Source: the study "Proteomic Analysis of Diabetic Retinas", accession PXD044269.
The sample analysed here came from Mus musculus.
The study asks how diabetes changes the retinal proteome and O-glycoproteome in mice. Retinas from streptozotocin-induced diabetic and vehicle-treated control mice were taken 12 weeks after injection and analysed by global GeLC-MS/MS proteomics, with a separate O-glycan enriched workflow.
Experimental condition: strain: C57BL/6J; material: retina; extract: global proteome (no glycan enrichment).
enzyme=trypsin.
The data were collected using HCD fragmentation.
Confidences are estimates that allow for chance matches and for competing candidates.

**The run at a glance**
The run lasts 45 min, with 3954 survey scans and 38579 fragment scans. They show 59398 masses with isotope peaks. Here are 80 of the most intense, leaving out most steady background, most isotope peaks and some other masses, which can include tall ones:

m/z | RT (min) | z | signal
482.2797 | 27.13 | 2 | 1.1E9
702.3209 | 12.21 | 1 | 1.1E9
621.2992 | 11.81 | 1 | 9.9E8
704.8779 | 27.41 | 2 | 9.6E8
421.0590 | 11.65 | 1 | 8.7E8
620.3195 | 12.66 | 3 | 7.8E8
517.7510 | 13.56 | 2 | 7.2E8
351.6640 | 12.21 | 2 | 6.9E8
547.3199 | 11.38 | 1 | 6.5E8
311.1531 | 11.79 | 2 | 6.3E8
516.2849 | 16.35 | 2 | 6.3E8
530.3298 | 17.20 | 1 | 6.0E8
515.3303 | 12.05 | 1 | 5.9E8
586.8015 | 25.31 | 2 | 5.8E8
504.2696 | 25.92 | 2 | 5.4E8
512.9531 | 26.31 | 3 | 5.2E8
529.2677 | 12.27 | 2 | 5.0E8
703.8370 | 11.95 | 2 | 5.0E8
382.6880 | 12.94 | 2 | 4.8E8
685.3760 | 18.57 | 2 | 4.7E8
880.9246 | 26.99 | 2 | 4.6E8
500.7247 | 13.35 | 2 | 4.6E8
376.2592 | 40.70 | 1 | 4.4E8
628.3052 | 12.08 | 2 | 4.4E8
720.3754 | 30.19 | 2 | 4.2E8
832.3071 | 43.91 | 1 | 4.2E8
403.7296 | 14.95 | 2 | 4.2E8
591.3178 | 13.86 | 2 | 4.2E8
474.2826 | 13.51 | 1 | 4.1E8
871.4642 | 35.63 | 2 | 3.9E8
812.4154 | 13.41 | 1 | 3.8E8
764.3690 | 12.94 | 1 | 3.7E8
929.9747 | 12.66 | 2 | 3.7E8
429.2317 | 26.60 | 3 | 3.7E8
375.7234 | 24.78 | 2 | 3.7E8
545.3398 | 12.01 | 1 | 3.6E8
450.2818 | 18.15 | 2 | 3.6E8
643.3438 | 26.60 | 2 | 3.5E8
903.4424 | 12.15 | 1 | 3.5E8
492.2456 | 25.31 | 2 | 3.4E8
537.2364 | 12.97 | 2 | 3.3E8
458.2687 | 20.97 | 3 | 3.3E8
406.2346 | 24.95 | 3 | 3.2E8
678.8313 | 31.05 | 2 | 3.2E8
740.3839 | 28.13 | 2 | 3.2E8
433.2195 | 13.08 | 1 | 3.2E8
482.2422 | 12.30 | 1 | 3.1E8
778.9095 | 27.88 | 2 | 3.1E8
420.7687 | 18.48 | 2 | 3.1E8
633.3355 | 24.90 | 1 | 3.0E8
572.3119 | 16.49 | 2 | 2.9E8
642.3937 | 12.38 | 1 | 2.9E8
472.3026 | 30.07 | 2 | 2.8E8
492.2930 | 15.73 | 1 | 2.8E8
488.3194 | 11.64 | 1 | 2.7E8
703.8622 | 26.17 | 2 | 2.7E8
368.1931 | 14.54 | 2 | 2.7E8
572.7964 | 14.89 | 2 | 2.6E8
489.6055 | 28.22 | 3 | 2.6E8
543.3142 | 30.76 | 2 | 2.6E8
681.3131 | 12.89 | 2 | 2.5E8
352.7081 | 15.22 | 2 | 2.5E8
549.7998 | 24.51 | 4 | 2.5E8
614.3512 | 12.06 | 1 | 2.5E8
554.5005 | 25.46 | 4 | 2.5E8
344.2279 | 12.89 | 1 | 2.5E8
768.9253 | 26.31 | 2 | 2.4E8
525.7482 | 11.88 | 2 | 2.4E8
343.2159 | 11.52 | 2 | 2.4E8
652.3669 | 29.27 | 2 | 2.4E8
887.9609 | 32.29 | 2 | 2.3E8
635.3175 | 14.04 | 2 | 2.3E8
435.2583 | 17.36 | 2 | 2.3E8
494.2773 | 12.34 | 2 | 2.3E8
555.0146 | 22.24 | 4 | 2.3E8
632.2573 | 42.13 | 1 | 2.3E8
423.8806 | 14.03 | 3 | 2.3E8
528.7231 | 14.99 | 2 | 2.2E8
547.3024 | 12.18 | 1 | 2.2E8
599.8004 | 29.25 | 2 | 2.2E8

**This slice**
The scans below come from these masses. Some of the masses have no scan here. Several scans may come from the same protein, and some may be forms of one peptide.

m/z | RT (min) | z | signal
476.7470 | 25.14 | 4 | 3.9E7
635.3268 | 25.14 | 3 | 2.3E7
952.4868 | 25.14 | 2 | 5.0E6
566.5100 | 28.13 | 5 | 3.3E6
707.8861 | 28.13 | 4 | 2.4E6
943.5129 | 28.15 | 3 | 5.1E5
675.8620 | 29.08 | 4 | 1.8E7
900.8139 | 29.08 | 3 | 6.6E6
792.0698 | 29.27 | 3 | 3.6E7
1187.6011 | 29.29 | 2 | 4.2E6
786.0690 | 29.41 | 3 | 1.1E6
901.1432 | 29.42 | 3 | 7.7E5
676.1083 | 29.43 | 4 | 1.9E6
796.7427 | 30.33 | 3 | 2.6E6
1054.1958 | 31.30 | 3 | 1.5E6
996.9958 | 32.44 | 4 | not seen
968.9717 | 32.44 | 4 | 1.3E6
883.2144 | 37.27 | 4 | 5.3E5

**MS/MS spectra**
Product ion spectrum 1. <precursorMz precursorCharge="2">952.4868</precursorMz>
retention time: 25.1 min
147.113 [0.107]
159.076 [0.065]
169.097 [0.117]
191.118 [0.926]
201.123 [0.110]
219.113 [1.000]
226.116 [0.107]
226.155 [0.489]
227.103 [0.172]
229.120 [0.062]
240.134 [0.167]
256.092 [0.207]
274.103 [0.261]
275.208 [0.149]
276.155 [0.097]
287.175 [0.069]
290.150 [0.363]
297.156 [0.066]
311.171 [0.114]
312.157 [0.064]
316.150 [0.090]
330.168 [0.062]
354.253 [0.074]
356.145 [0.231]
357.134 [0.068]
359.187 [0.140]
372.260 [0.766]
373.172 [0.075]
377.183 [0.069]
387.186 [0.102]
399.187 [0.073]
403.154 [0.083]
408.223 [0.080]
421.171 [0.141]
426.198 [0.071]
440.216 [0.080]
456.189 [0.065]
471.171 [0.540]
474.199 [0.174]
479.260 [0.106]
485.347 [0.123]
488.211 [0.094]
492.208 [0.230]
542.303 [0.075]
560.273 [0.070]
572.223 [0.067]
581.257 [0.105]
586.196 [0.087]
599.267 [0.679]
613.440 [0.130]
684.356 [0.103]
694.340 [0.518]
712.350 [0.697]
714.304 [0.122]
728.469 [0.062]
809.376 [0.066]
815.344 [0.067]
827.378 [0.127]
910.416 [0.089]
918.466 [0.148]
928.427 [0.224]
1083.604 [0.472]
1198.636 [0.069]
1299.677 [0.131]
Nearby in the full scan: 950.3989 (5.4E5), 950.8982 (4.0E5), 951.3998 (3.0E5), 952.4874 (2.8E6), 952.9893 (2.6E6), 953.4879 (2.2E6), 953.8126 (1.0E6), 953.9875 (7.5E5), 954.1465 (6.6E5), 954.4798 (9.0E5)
What each peak is: y1 at 147.113 | y2 at 275.208 | y3 at 372.260 | y4 at 485.347 | y5 at 613.440 | y6 at 728.469 | y9 at 1083.604 | y9^2 at 542.303 | y10 at 1198.636 | y11 at 1299.677 | b2 at 219.113 | b3 at 290.150 | b4 at 377.183 | b5 at 492.208 | y3-H2O at 354.253 | b5-H2O at 474.199 | a2 at 191.118 | int ASD-H2O at 256.092 | int ASD at 274.103 | int DIT-H2O at 312.157 | int SDI at 316.150 | int DIT at 330.168 | int PEE at 356.145 | int EDK at 373.172 | int ASDI at 387.186 | int FASD at 421.171 | int DPEE at 471.171 | int PEEDK at 599.267 | int PEEDKI at 712.350
Best match: AFASDITDPEEDKIPKK
Certainty: secure

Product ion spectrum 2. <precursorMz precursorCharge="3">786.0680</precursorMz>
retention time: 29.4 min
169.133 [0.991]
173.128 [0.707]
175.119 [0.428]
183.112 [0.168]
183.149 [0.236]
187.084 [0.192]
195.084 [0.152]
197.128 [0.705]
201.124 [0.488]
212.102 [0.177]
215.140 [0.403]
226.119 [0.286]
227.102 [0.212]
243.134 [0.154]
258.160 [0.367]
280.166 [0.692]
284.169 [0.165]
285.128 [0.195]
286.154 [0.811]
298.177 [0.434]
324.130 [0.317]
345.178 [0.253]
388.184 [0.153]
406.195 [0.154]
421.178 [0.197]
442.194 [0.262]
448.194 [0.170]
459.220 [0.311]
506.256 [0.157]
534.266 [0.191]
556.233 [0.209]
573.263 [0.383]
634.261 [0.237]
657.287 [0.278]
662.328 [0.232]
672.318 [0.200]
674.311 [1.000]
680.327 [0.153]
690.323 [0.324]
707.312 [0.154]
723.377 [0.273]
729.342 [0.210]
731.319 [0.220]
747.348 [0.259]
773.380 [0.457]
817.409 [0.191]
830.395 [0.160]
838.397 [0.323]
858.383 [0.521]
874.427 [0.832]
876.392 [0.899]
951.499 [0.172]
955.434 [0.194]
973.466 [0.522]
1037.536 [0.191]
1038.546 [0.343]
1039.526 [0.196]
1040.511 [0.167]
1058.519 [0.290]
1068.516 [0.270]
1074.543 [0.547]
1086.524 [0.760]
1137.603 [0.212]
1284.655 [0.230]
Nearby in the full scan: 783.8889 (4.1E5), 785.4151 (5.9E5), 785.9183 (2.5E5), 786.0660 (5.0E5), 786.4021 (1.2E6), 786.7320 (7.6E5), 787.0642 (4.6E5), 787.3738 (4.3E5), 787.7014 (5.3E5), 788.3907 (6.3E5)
What each peak is: y3 at 345.178 | y4 at 459.220 | y5 at 573.263 | y6 at 674.311 | y7 at 773.380 | y8 at 874.427 | y10 at 1074.543 | b2 at 243.134 | b3 at 406.195 | b5 at 690.323 | b6 at 747.348 | b7 at 876.392 | b9 at 1086.524 | y2-H2O at 226.119 | y2-NH3 at 227.102 | y4-NH3 at 442.194 | y5-NH3 at 556.233 | y6-NH3 at 657.287 | b3-H2O at 388.184 | b5-H2O at 672.318 | b6-H2O at 729.342 | b7-H2O at 858.383 | b8-H2O at 955.434 | b9-H2O at 1068.516 | a2 at 215.140 | a5 at 662.328 | int PV-CO at 169.133 | int VT-CO at 173.128 | int VT-H2O at 183.112 | int PV at 197.128 | int VT at 201.124 | int PVT-H2O at 280.166 | int PVT at 298.177 | int HGE at 324.130
Best match: EIYFHGEPIPVTVTVTNNTD[Dehydrated]K
Certainty: favoured
Competing matches: EIYFHGEPIPVTVTVTNNT[Dehydrated]DK (outside chance)
Localization is not certain.

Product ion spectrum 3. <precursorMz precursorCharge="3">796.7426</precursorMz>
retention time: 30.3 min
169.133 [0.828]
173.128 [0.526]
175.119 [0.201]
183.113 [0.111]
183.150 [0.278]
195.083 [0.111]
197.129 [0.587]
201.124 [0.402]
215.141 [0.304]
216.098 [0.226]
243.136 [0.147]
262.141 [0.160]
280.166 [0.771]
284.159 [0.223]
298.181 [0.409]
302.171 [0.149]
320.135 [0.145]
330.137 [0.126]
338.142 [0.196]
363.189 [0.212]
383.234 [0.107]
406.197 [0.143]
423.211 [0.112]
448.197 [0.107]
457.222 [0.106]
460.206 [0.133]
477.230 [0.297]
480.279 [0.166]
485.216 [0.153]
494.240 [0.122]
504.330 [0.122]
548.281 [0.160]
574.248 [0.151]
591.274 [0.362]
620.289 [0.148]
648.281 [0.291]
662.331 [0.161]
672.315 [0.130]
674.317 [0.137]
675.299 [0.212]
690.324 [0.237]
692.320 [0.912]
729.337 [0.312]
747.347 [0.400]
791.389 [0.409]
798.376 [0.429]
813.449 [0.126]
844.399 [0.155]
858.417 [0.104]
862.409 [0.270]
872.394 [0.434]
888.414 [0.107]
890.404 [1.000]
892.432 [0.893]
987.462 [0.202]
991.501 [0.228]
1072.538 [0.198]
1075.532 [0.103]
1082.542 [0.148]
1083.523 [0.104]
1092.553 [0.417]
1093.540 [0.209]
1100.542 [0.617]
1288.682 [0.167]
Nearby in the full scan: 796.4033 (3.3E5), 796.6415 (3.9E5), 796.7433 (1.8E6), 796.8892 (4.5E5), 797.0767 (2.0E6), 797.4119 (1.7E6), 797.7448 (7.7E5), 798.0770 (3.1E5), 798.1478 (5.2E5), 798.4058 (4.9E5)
What each peak is: y2 at 262.141 | y3 at 363.189 | y4 at 477.230 | y5 at 591.274 | y6 at 692.320 | y7 at 791.389 | y8 at 892.432 | y9 at 991.501 | y10 at 1092.553 | y12 at 1288.682 | b2 at 243.136 | b3 at 406.197 | b5 at 690.324 | b6 at 747.347 | b7 at 890.404 | b8 at 987.462 | b9 at 1100.542 | y4-NH3 at 460.206 | y5-NH3 at 574.248 | y6-H2O at 674.317 | y6-NH3 at 675.299 | y10-NH3 at 1075.532 | b5-H2O at 672.315 | b6-H2O at 729.337 | b7-H2O at 872.394 | b9-H2O at 1082.542 | a2 at 215.141 | a5 at 662.331 | a7 at 862.409 | int PV-CO at 169.133 | int VT-CO at 173.128 | int VT-H2O at 183.113 | int PV at 197.129 | int VT at 201.124 | int TN at 216.098 | int TVT-H2O at 284.159 | int TVT at 302.171 | int YFH at 448.197 | int FHGE[Methyl] at 485.216
Best match: EIYFHGE[Methyl]PIPVTVTVTNNTDK
Certainty: probable

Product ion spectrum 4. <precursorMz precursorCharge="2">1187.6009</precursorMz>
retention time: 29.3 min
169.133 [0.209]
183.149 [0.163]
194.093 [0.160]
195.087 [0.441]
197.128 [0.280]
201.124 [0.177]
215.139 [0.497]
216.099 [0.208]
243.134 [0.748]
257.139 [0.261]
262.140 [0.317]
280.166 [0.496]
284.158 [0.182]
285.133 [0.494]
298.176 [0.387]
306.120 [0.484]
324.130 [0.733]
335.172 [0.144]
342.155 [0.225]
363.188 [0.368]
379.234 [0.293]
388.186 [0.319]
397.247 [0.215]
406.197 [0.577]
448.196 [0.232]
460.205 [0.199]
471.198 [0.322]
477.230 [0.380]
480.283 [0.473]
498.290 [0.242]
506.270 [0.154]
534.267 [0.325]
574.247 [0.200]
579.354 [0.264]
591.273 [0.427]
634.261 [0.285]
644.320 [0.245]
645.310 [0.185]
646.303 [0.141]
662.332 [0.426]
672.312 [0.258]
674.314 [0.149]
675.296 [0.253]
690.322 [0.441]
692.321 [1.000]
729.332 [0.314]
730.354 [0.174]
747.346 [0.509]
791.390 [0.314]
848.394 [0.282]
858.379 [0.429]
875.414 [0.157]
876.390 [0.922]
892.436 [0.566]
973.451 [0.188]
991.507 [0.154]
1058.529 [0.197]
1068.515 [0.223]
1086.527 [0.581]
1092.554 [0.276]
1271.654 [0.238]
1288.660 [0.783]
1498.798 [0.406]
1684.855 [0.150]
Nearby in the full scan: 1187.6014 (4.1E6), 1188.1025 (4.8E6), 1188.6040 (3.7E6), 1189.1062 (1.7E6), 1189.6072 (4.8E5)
Against scan 3, the neutral mass is about 14.02 Da lighter. Shared peaks include scan 3's y3, y4, y5, y6, y7, y8, y9 and y10. Moved by the same mass: scan 3's b7 to 876.390, b9 to 1086.527.
What each peak is: y2 at 262.140 | y3 at 363.188 | y4 at 477.230 | y5 at 591.273 | y6 at 692.321 | y7 at 791.390 | y8 at 892.436 | y9 at 991.507 | y10 at 1092.554 | y14 at 1498.798 | b2 at 243.134 | b3 at 406.197 | b5 at 690.322 | b6 at 747.346 | b7 at 876.390 | b9 at 1086.527 | y4-NH3 at 460.205 | y5-NH3 at 574.247 | y6-H2O at 674.314 | y6-NH3 at 675.296 | y8-NH3 at 875.414 | y12-NH3 at 1271.654 | b3-H2O at 388.186 | b5-H2O at 672.312 | b6-H2O at 729.332 | b7-H2O at 858.379 | b9-H2O at 1068.515 | a2 at 215.139 | a5 at 662.332 | a7 at 848.394 | a9 at 1058.529 | int PV-CO at 169.133 | int HG at 195.087 | int PV at 197.128 | int VT at 201.124 | int TN at 216.099 | int FH-CO at 257.139 | int PVT-H2O at 280.166 | int FH at 285.133 | int PVT at 298.176 | int HGE-H2O at 306.120 | int HGE at 324.130 | int FHG at 342.155 | int PVTV at 397.247 | int YFH at 448.196 | int FHGE at 471.198 | int PVTVT at 498.290
Best match: EIYFHGEPIPVTVTVTNNTDK
Certainty: secure

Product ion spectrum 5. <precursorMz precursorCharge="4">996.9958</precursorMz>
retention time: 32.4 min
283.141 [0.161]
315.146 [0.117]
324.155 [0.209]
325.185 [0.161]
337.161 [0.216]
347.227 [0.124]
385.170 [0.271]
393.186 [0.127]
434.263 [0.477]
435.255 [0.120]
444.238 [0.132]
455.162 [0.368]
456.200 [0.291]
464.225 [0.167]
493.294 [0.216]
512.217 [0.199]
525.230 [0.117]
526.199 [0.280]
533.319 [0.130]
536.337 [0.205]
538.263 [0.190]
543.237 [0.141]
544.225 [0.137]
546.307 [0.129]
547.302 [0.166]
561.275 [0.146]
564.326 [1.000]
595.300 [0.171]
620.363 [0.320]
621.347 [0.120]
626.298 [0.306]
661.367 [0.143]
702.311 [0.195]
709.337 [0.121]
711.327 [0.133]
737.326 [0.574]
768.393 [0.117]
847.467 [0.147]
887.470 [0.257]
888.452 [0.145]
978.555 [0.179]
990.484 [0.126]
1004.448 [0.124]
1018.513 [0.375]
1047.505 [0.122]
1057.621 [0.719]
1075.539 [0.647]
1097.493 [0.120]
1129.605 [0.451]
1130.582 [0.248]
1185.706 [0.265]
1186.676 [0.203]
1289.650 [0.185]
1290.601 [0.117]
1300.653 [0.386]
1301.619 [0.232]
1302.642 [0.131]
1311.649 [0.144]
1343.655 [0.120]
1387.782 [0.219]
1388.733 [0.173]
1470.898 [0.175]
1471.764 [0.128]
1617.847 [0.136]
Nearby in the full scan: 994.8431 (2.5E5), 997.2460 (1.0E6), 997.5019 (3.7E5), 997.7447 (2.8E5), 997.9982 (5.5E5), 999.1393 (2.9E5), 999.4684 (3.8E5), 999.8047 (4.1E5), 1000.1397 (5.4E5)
What each peak is: y3 at 347.227 | y4 at 434.263 | y5 at 533.319 | y6 at 620.363 | y10 at 1057.621 | y11 at 1185.706 | y13 at 1387.782 | b4 at 493.294 | b5 at 564.326 | b6 at 661.367 | b8 at 887.470 | b8^2 at 444.238 | b9 at 1018.513 | b10 at 1075.539 | b10^2 at 538.263 | b12 at 1300.653 | b5-H2O at 546.307 | b5-NH3 at 547.302 | b23-H2O^2 at 1290.601 | int GPQ at 283.141 | int WQ at 315.146 | int PPE at 324.155 | int PLN at 325.185 | int QHA at 337.161 | int PSAE at 385.170 | int PPEMG at 512.217 | int PSAEAS at 543.237
Best match: KVQHAPPEMGPQPSAEASWQFFM[Oxidation]SDKPLNLSVSLSK
Certainty: probable

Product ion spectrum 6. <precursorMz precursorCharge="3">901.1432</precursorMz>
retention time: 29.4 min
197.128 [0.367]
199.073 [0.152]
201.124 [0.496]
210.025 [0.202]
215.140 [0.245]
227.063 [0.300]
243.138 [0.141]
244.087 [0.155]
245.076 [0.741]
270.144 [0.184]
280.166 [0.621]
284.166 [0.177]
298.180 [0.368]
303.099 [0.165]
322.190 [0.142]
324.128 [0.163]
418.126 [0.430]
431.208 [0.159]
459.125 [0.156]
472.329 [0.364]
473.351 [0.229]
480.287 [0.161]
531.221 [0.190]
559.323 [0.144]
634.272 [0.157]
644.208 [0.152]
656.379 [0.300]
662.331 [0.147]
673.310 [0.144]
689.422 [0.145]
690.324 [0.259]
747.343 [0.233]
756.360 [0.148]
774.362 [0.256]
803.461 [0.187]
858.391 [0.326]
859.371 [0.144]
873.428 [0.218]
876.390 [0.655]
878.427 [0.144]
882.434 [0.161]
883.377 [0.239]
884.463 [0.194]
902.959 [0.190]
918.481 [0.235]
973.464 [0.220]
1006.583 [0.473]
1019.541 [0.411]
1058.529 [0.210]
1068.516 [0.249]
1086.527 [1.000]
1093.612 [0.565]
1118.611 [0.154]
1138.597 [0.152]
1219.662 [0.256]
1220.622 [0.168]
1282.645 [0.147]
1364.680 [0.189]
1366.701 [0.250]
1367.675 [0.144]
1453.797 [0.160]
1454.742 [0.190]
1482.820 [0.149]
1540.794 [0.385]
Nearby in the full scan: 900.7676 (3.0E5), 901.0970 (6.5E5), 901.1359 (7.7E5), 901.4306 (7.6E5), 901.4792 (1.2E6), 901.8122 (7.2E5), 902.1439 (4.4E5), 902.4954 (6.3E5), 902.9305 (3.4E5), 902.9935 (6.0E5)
Against scan 4, the neutral mass is about 327.22 Da heavier. Recurring here: scan 4's b2, b5, b6, b7 and b9. Shifted by that mass: scan 4's y5 to 918.481 (y8 here), y6 to 1019.541 (y9 here), y7 to 1118.611 (y10 here), y8 to 1219.662 (y11 here).
What each peak is: y4 at 473.351 | y6 at 689.422 | y7 at 803.461 | y8 at 918.481 | y9 at 1019.541 | y10 at 1118.611 | y11 at 1219.662 | b2 at 243.138 | b5 at 690.324 | b6 at 747.343 | b7 at 876.390 | b9 at 1086.527 | b11 at 1282.645 | b7-H2O at 858.391 | b9-H2O at 1068.516 | a2 at 215.140 | a5 at 662.331 | a9 at 1058.529 | int HGE at 324.128
Best match: EIYFHGEPIPVTVTVTN[Deamidated]NTDKVVK
Certainty: probable
Competing matches: EIYFHGEPIPVTVTVTNN[Deamidated]TDKVVK (outside chance)
Localization is not certain.

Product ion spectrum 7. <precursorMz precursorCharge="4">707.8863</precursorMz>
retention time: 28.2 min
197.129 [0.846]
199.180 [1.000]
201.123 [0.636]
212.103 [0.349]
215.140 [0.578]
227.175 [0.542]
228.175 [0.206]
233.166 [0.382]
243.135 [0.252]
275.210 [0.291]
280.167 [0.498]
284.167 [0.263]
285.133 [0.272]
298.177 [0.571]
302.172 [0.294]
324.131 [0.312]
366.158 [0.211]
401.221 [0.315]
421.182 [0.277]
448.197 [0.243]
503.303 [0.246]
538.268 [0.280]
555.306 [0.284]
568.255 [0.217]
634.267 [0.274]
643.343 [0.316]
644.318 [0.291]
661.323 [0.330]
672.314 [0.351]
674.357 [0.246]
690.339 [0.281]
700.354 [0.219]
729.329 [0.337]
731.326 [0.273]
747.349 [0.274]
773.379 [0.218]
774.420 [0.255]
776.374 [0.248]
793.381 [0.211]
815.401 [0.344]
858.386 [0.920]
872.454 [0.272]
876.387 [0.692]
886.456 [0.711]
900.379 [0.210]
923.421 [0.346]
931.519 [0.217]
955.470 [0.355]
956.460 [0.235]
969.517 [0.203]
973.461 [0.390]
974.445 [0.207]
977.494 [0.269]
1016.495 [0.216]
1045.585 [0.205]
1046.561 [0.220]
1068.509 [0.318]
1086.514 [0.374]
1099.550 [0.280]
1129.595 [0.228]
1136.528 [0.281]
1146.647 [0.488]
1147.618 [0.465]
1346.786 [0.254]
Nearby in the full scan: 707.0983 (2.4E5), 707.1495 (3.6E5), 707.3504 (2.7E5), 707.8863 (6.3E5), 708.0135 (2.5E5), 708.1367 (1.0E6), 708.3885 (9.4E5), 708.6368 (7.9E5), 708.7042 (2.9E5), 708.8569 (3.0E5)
Relative to scan 4, the neutral mass is about 454.33 Da heavier. Recurring here: that scan's b2, b6, b7 and b9. Moved by the same mass: scan 4's y5 to 1045.585 (y9 here), y6 to 1146.647 (y10 here), y8 to 1346.786 (y12 here).
What each peak is: y2 at 275.210 | y9 at 1045.585 | y10 at 1146.647 | y12 at 1346.786 | b2 at 243.135 | b6 at 747.349 | b7 at 876.387 | b9 at 1086.514 | b5-H2O at 672.314 | b6-H2O at 729.329 | b7-H2O at 858.386 | b9-H2O at 1068.509 | a2 at 215.140 | int PVT-H2O at 280.167 | int PVT at 298.177 | int TVT at 302.172 | int HGE at 324.131 | int HGEP at 421.182 | int YFH at 448.197
Best match: EIYFHGEPIPVTVTVTNNTDKVVKK
Certainty: probable

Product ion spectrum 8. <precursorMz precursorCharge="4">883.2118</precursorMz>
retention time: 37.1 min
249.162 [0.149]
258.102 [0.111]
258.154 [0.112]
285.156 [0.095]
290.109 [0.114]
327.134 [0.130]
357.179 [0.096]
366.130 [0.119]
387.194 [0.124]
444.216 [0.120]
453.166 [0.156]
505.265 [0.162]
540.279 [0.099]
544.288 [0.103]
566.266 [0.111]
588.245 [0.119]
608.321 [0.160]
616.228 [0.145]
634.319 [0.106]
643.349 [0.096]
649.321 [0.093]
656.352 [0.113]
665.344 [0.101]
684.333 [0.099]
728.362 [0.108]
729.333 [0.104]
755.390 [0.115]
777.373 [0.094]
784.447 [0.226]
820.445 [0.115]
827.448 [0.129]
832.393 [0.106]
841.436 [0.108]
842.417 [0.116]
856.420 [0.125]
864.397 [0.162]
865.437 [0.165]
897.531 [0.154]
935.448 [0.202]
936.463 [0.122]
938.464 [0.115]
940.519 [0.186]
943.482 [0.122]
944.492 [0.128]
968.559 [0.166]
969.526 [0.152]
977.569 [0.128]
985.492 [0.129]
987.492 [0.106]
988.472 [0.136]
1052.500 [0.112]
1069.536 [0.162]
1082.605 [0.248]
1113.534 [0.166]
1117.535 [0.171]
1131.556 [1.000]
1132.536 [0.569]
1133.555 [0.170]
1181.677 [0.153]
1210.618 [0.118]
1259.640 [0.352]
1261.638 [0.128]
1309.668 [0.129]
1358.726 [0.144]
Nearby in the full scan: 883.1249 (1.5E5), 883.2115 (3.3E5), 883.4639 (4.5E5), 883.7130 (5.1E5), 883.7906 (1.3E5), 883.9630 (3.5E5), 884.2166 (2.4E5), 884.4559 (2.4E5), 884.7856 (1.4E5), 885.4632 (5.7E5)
What each peak is: y4 at 505.265 | y6 at 777.373 | y7 at 864.397 | y8 at 935.448 | y10 at 1131.556 | y11 at 1259.640 | y12 at 1358.726 | b7 at 784.447 | b8 at 897.531 | b9 at 968.559 | b10 at 1082.605 | b11 at 1181.677 | y3-NH3 at 387.194 | y10-H2O at 1113.534 | int ANV at 285.156 | int VEQ at 357.179 | int SDY at 366.130
Best match: IKVSVEQIANVVLYSSDYYVKPVASE[Methyl]ETQEK
Certainty: outside chance
Competing matches: IKVSVEQIANVVLYSSDYYVKPVASEE[Methyl]TQEK (outside chance)
Localization is not certain.

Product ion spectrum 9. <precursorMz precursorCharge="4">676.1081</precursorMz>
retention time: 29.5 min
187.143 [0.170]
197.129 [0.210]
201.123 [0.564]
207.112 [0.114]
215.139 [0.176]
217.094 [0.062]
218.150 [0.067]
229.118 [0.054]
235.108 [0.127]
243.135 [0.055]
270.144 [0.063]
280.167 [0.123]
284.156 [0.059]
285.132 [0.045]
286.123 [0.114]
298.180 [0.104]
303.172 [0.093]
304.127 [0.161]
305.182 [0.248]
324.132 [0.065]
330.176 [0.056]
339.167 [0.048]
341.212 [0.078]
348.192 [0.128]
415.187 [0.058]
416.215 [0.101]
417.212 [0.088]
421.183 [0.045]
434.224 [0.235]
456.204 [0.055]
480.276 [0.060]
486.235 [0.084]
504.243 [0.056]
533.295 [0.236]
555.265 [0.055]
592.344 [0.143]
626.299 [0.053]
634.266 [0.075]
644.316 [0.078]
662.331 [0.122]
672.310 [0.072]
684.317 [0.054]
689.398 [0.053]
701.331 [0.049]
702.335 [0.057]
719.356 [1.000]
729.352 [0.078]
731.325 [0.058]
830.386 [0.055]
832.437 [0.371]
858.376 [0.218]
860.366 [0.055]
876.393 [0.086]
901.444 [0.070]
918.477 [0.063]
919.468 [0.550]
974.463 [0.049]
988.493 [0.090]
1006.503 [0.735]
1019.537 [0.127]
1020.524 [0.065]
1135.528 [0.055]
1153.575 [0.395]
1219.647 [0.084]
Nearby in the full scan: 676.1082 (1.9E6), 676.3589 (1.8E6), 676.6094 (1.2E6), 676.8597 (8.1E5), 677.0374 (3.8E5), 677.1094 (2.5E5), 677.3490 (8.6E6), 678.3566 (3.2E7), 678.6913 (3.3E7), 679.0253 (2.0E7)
What each peak is: y8 at 918.477 | y9 at 1019.537 | y11 at 1219.647 | b2 at 243.135 | b7 at 876.393 | b5-H2O at 672.310 | b7-H2O at 858.376 | a2 at 215.139
Best match: EIYFHGEPIPVTVTVTN[Deamidated]NTDKVVK
Certainty: outside chance
Competing matches: EIYFHGEPIPVTVTVTNN[Deamidated]TDKVVK (outside chance)
Localization is not certain.

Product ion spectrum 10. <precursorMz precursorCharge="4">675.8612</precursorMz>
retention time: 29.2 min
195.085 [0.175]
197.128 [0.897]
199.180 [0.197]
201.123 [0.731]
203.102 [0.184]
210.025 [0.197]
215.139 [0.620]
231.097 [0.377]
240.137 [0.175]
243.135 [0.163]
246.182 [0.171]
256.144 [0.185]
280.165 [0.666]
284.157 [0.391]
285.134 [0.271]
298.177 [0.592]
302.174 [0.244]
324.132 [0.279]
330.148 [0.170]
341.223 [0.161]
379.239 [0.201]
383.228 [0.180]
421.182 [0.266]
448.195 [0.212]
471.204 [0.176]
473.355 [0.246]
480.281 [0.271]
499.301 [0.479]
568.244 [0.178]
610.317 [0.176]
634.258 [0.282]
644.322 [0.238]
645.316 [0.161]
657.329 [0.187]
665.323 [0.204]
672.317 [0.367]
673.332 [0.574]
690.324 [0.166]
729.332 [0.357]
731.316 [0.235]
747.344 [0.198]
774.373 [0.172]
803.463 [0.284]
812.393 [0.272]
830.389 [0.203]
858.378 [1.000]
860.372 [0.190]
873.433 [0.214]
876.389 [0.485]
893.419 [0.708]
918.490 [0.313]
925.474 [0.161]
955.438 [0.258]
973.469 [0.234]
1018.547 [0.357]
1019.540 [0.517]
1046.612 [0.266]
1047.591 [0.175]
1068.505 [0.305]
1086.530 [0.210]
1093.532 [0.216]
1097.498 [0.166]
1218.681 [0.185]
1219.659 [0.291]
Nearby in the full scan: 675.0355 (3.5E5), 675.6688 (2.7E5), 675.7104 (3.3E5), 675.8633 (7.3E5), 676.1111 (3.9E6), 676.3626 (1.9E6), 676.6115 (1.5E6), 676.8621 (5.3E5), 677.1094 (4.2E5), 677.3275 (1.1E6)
Against scan 6, this peptide measures about 0.99 Da lighter. Shared peaks include scan 6's b2, b5, b6, b7, b9 and y7. Moved by the same mass: scan 6's y9 to 1018.547, y11 to 1218.681.
What each peak is: y2 at 246.182 | y7 at 803.463 | y9 at 1018.547 | y11 at 1218.681 | b2 at 243.135 | b5 at 690.324 | b6 at 747.344 | b7 at 876.389 | b9 at 1086.530 | b5-H2O at 672.317 | b6-H2O at 729.332 | b7-H2O at 858.378 | b8-H2O at 955.438 | b9-H2O at 1068.505 | a2 at 215.139 | int PVT-H2O at 280.165 | int PVT at 298.177 | int HGE at 324.132 | int HGEP at 421.182 | int YFH at 448.195
Best match: EIYFHGEPIPVTVTVTNNTDKVVK
Certainty: probable

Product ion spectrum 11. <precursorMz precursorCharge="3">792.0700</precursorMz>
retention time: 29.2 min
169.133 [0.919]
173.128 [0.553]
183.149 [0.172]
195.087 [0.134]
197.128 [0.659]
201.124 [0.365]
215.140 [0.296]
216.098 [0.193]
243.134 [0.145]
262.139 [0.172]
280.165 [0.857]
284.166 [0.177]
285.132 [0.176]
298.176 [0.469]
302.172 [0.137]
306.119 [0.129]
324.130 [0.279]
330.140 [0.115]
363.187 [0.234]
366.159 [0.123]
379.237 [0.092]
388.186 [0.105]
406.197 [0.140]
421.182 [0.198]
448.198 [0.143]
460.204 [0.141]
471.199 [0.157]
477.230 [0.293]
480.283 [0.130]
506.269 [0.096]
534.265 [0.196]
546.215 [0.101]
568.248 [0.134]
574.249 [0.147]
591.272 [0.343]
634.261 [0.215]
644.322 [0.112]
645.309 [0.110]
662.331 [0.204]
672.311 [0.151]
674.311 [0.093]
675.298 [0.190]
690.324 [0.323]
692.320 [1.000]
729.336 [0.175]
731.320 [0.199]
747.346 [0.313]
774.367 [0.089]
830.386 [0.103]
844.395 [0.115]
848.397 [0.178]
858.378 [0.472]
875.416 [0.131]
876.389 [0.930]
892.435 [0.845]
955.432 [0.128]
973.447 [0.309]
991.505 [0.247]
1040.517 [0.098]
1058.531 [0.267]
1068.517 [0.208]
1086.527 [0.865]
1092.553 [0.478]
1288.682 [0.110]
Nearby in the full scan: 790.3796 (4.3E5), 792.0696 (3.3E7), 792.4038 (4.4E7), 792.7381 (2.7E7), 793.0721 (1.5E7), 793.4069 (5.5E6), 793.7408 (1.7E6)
Same neutral mass as scan 4, at another charge and at about the same time. Shared peaks include that scan's y2, y3, y4, y5, y6, y8, y9 and y10.
What each peak is: y2 at 262.139 | y3 at 363.187 | y4 at 477.230 | y5 at 591.272 | y6 at 692.320 | y8 at 892.435 | y9 at 991.505 | y10 at 1092.553 | y12 at 1288.682 | b2 at 243.134 | b3 at 406.197 | b5 at 690.324 | b6 at 747.346 | b7 at 876.389 | b8 at 973.447 | b9 at 1086.527 | y4-NH3 at 460.204 | y5-NH3 at 574.249 | y6-H2O at 674.311 | y6-NH3 at 675.298 | y7-NH3 at 774.367 | y8-NH3 at 875.416 | b3-H2O at 388.186 | b5-H2O at 672.311 | b6-H2O at 729.336 | b7-H2O at 858.378 | b8-H2O at 955.432 | b9-H2O at 1068.517 | a2 at 215.140 | a5 at 662.331 | a7 at 848.397 | a9 at 1058.531 | int PV-CO at 169.133 | int VT-CO at 173.128 | int HG at 195.087 | int PV at 197.128 | int VT at 201.124 | int TN at 216.098 | int PVT-H2O at 280.165 | int FH at 285.132 | int PVT at 298.176 | int TVT at 302.172 | int HGE-H2O at 306.119 | int HGE at 324.130 | int TNN at 330.140 | int HGEP at 421.182 | int YFH at 448.198 | int FHGE at 471.199
Best match: EIYFHGEPIPVTVTVTNNTDK
Certainty: secure

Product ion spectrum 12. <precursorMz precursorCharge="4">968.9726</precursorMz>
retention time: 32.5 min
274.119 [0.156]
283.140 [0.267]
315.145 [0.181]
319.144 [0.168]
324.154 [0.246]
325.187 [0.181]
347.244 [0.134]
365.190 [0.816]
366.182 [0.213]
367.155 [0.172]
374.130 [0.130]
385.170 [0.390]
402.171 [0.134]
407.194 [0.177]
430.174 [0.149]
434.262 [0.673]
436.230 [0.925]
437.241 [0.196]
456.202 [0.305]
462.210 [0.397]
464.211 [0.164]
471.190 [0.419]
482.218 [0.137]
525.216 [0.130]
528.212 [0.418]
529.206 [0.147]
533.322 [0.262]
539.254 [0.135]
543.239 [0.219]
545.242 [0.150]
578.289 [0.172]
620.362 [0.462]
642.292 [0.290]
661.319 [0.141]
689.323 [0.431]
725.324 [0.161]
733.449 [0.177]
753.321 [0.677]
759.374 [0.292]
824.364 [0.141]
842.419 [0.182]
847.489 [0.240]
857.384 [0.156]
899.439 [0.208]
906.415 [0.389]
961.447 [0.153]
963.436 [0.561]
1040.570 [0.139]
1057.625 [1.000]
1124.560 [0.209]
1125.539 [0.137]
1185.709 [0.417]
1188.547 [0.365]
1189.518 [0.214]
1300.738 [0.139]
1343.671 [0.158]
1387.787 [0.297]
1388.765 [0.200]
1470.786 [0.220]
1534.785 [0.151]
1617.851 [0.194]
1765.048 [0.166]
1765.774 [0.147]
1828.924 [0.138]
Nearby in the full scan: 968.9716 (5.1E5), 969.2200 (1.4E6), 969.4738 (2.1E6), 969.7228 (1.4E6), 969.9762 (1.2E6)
Against scan 5, this peptide measures about 112.09 Da lighter. The peaks in common include that scan's y4, y5, y6, y10, y11 and y13. Shifted by that mass, divided by the ion's charge: that scan's b9 to 906.415 (b8 here), b10 to 963.436 (b9 here), b10^2 to 482.218 (b9^2 here), b12 to 1188.547 (b11 here).
What each peak is: y4 at 434.262 | y5 at 533.322 | y6 at 620.362 | y7 at 733.449 | y8 at 847.489 | y10 at 1057.625 | y11 at 1185.709 | y12 at 1300.738 | y13 at 1387.787 | y14 at 1534.785 | y16 at 1828.924 | b3 at 365.190 | b4 at 436.230 | b7 at 759.374 | b8 at 906.415 | b9 at 963.436 | b9^2 at 482.218 | b11 at 1188.547 | b8-CH4SO at 842.419 | b9-CH4SO at 899.439 | b17-NH3^2 at 857.384 | int SW at 274.119 | int GPQ at 283.140 | int WQ at 315.145 | int PPE at 324.154 | int PLN at 325.187 | int PSAE at 385.170 | int M[Oxidation]GPQ at 430.174 | int WQF at 462.210 | int PPEM[Oxidation] at 471.190 | int PPEM[Oxidation]G at 528.212 | int PSAEAS at 543.239
Best match: VQHAPPEM[Oxidation]GPQPSAEASWQFFM[Oxidation]SDKPLNLSVSLSK
Certainty: secure

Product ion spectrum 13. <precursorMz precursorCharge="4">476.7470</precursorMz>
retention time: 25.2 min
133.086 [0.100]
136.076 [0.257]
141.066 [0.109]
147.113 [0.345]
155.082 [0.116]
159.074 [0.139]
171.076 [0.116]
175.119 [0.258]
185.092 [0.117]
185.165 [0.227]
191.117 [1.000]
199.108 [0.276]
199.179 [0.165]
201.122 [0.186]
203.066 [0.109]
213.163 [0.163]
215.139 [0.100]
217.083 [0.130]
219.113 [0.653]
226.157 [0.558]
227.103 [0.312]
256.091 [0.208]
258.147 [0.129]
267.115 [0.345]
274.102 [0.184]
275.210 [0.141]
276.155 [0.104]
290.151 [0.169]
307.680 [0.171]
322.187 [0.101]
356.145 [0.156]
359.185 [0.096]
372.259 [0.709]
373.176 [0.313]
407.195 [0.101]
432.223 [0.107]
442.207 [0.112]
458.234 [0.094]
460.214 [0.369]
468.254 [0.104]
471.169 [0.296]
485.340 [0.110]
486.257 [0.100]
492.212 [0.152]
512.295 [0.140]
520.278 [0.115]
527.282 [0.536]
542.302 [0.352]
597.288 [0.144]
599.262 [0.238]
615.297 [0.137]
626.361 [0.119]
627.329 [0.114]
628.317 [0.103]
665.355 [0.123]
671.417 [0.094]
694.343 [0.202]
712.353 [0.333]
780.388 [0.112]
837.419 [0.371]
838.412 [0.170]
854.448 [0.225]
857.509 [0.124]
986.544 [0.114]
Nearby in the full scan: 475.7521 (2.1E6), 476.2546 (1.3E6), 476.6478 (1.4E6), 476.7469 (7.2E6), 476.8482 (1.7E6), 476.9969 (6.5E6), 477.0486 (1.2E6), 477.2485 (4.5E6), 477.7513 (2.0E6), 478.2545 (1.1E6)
The same neutral mass as scan 1, at another charge and at about the same time. Shared peaks include that scan's b2, b3, b5, y1, y2, y3, y4 and y9^2.
What each peak is: y1 at 147.113 | y2 at 275.210 | y3 at 372.259 | y4 at 485.340 | y7 at 857.509 | y8 at 986.544 | y9^2 at 542.302 | b2 at 219.113 | b3 at 290.151 | b5 at 492.212 | a2 at 191.117 | int ASD-H2O at 256.091 | int ASD at 274.102 | int PEE at 356.145 | int DPEE at 471.169 | int EDKI at 486.257 | int PEEDKI at 712.353
Best match: AFASDITDPEEDKIPKK
Certainty: secure

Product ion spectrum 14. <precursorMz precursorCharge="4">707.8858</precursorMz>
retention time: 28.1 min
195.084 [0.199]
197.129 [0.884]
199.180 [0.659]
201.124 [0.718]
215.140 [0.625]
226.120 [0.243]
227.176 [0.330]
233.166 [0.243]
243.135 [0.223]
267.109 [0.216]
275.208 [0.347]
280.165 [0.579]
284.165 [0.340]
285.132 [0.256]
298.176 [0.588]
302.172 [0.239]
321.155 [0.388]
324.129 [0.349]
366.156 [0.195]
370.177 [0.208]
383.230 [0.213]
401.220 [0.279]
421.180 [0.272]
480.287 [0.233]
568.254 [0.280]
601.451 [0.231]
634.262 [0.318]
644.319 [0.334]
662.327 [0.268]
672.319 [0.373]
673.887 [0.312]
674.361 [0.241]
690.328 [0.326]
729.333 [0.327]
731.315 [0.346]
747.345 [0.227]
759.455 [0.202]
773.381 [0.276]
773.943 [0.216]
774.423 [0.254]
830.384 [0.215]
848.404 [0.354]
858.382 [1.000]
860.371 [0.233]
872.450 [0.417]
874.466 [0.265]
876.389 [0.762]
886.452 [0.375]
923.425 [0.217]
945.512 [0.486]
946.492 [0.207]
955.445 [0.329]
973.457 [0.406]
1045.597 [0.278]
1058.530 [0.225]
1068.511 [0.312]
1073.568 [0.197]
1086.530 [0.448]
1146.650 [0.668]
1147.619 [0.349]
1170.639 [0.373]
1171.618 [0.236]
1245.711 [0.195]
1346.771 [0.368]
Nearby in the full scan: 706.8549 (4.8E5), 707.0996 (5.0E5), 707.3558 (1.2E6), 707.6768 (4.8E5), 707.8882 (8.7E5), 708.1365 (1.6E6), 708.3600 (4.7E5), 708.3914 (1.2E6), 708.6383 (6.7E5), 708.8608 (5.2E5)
Same precursor as scan 7 and at about the same time. The peaks in common include scan 7's b2, b6, b7, b9, y2, y9, y10 and y12.
What each peak is: y2 at 275.208 | y5 at 601.451 | y9 at 1045.597 | y10 at 1146.650 | y11 at 1245.711 | y12 at 1346.771 | y12^2 at 673.887 | y14^2 at 773.943 | b2 at 243.135 | b5 at 690.328 | b6 at 747.345 | b7 at 876.389 | b8 at 973.457 | b9 at 1086.530 | b5-H2O at 672.319 | b6-H2O at 729.333 | b7-H2O at 858.382 | b8-H2O at 955.445 | b9-H2O at 1068.511 | a2 at 215.140 | a5 at 662.327 | a9 at 1058.530 | int PVT-H2O at 280.165 | int PVT at 298.176 | int TVT at 302.172 | int HGE at 324.129
Best match: EIYFHGEPIPVTVTVTNNTDKVVKK
Certainty: secure

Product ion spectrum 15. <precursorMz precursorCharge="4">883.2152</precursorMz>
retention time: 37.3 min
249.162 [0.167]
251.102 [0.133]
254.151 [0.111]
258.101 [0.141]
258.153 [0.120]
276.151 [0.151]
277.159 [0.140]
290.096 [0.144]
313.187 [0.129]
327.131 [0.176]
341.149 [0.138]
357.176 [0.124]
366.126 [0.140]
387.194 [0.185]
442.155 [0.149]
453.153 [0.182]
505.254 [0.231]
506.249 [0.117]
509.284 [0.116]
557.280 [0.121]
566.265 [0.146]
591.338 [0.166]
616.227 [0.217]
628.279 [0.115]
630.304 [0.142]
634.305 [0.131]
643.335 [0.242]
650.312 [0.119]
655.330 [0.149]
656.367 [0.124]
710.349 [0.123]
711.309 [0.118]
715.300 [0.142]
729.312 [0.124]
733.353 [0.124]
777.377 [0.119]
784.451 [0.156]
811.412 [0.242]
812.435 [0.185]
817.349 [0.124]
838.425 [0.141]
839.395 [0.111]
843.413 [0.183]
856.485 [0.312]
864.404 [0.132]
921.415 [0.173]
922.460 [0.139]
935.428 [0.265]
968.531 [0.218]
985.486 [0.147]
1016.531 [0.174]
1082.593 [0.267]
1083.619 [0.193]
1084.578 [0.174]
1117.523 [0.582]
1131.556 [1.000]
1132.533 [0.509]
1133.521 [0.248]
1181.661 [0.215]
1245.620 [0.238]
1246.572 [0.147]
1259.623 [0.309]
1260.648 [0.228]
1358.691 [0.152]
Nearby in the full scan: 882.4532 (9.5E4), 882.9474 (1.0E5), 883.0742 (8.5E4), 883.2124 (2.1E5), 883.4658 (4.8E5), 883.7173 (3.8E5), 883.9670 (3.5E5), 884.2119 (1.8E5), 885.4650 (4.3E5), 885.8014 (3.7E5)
What each peak is: y2 at 276.151 | y4 at 505.254 | y5 at 634.305 | y6 at 777.377 | y7 at 864.404 | y8 at 935.428 | y10 at 1131.556 | y10^2 at 566.265 | y11 at 1259.623 | y12 at 1358.691 | b7 at 784.451 | b10 at 1082.593 | b11 at 1181.661 | b11^2 at 591.338 | y3-NH3 at 387.194 | y10-H2O^2 at 557.280 | int SSD at 290.096 | int QIA at 313.187 | int VEQ at 357.176 | int SDY at 366.126 | int DYY at 442.155
Best match: IKVSVEQIANVVLYSSDYYVKPVASE[Methyl]ETQEK
Certainty: outside chance
Competing matches: IKVSVEQIANVVLYSSDYYVKPVASEE[Methyl]TQEK (outside chance)
Localization is not certain.

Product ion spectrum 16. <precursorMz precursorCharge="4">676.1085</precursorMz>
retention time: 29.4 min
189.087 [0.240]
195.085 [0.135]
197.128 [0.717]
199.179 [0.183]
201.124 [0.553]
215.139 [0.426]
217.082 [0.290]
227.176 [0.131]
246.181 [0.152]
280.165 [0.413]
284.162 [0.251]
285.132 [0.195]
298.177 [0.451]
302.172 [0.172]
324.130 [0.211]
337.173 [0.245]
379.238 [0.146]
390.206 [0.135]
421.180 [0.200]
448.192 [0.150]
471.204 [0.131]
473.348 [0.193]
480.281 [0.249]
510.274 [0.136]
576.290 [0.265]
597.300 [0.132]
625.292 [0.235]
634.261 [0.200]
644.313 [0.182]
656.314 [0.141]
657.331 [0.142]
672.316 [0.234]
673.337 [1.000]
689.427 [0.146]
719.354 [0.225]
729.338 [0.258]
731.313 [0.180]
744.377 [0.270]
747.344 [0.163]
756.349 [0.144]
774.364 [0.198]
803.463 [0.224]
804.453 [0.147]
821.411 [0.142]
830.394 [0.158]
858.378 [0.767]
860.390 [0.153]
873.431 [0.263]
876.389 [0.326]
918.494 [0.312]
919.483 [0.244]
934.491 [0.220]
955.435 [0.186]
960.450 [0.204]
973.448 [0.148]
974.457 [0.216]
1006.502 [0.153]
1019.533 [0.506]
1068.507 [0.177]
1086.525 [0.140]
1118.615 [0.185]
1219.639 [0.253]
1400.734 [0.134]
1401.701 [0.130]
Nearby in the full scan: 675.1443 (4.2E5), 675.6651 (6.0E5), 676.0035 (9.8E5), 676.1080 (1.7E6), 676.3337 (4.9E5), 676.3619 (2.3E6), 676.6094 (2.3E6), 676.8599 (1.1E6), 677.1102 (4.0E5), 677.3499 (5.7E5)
Same neutral mass as scan 6, at another charge and at about the same time. The peaks in common include that scan's b9, y4, y6, y7, y8, y9, y10 and y11.
What each peak is: y2 at 246.181 | y4 at 473.348 | y6 at 689.427 | y7 at 803.463 | y8 at 918.494 | y9 at 1019.533 | y9^2 at 510.274 | y10 at 1118.615 | y11 at 1219.639 | b6 at 747.344 | b7 at 876.389 | b8 at 973.448 | b9 at 1086.525 | b5-H2O at 672.316 | b6-H2O at 729.338 | b7-H2O at 858.378 | b8-H2O at 955.435 | b9-H2O at 1068.507 | a2 at 215.139 | a6 at 719.354 | int PVT-H2O at 280.165 | int TVT-H2O at 284.162 | int PVT at 298.177 | int TVT at 302.172 | int HGE at 324.130
Best match: EIYFHGEPIPVTVTVTN[Deamidated]NTDKVVK
Certainty: favoured
Competing matches: EIYFHGEPIPVTVTVTNN[Deamidated]TDKVVK (outside chance)
Localization is not certain.

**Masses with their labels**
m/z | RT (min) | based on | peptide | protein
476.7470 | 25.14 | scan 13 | AFASDITDPEEDKIPKK | Sag
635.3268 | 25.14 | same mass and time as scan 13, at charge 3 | AFASDITDPEEDKIPKK | Sag
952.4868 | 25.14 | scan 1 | AFASDITDPEEDKIPKK | Sag
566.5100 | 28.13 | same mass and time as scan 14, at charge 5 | EIYFHGEPIPVTVTVTNNTDKVVKK | Sag
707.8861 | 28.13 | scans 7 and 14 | EIYFHGEPIPVTVTVTNNTDKVVKK | Sag
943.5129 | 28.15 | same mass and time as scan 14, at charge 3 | EIYFHGEPIPVTVTVTNNTDKVVKK | Sag
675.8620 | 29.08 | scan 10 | EIYFHGEPIPVTVTVTNNTDKVVK | Sag
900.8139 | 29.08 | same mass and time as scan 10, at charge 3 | EIYFHGEPIPVTVTVTNNTDKVVK | Sag
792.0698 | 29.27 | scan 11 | EIYFHGEPIPVTVTVTNNTDK | Sag
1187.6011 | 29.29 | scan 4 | EIYFHGEPIPVTVTVTNNTDK | Sag
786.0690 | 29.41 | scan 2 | EIYFHGEPIPVTVTVTNNTD[Dehydrated]K (site uncertain) | Sag
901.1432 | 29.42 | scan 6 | EIYFHGEPIPVTVTVTN[Deamidated]NTDKVVK (site uncertain) | Sag
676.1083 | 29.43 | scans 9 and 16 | EIYFHGEPIPVTVTVTN[Deamidated]NTDKVVK (site uncertain) | Sag
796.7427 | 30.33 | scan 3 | EIYFHGE[Methyl]PIPVTVTVTNNTDK | Sag
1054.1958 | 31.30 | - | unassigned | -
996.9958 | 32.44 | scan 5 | KVQHAPPEMGPQPSAEASWQFFM[Oxidation]SDKPLNLSVSLSK | Sag
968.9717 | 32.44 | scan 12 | VQHAPPEM[Oxidation]GPQPSAEASWQFFM[Oxidation]SDKPLNLSVSLSK | Sag
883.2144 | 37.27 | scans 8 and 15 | IKVSVEQIANVVLYSSDYYVKPVASE[Methyl]ETQEK (only a guess) | Sag, if the peptide is right

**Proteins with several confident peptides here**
- Scans 1, 2, 3, 4, 5, 6, 7, 10, 11, 12, 13, 14 and 16: 6 peptides of S-arrestin (Sag, P20443). These scans cover residues 152-168 and 177-237 of its 403 residues. Scans 8, 9 and 15 may belong here too.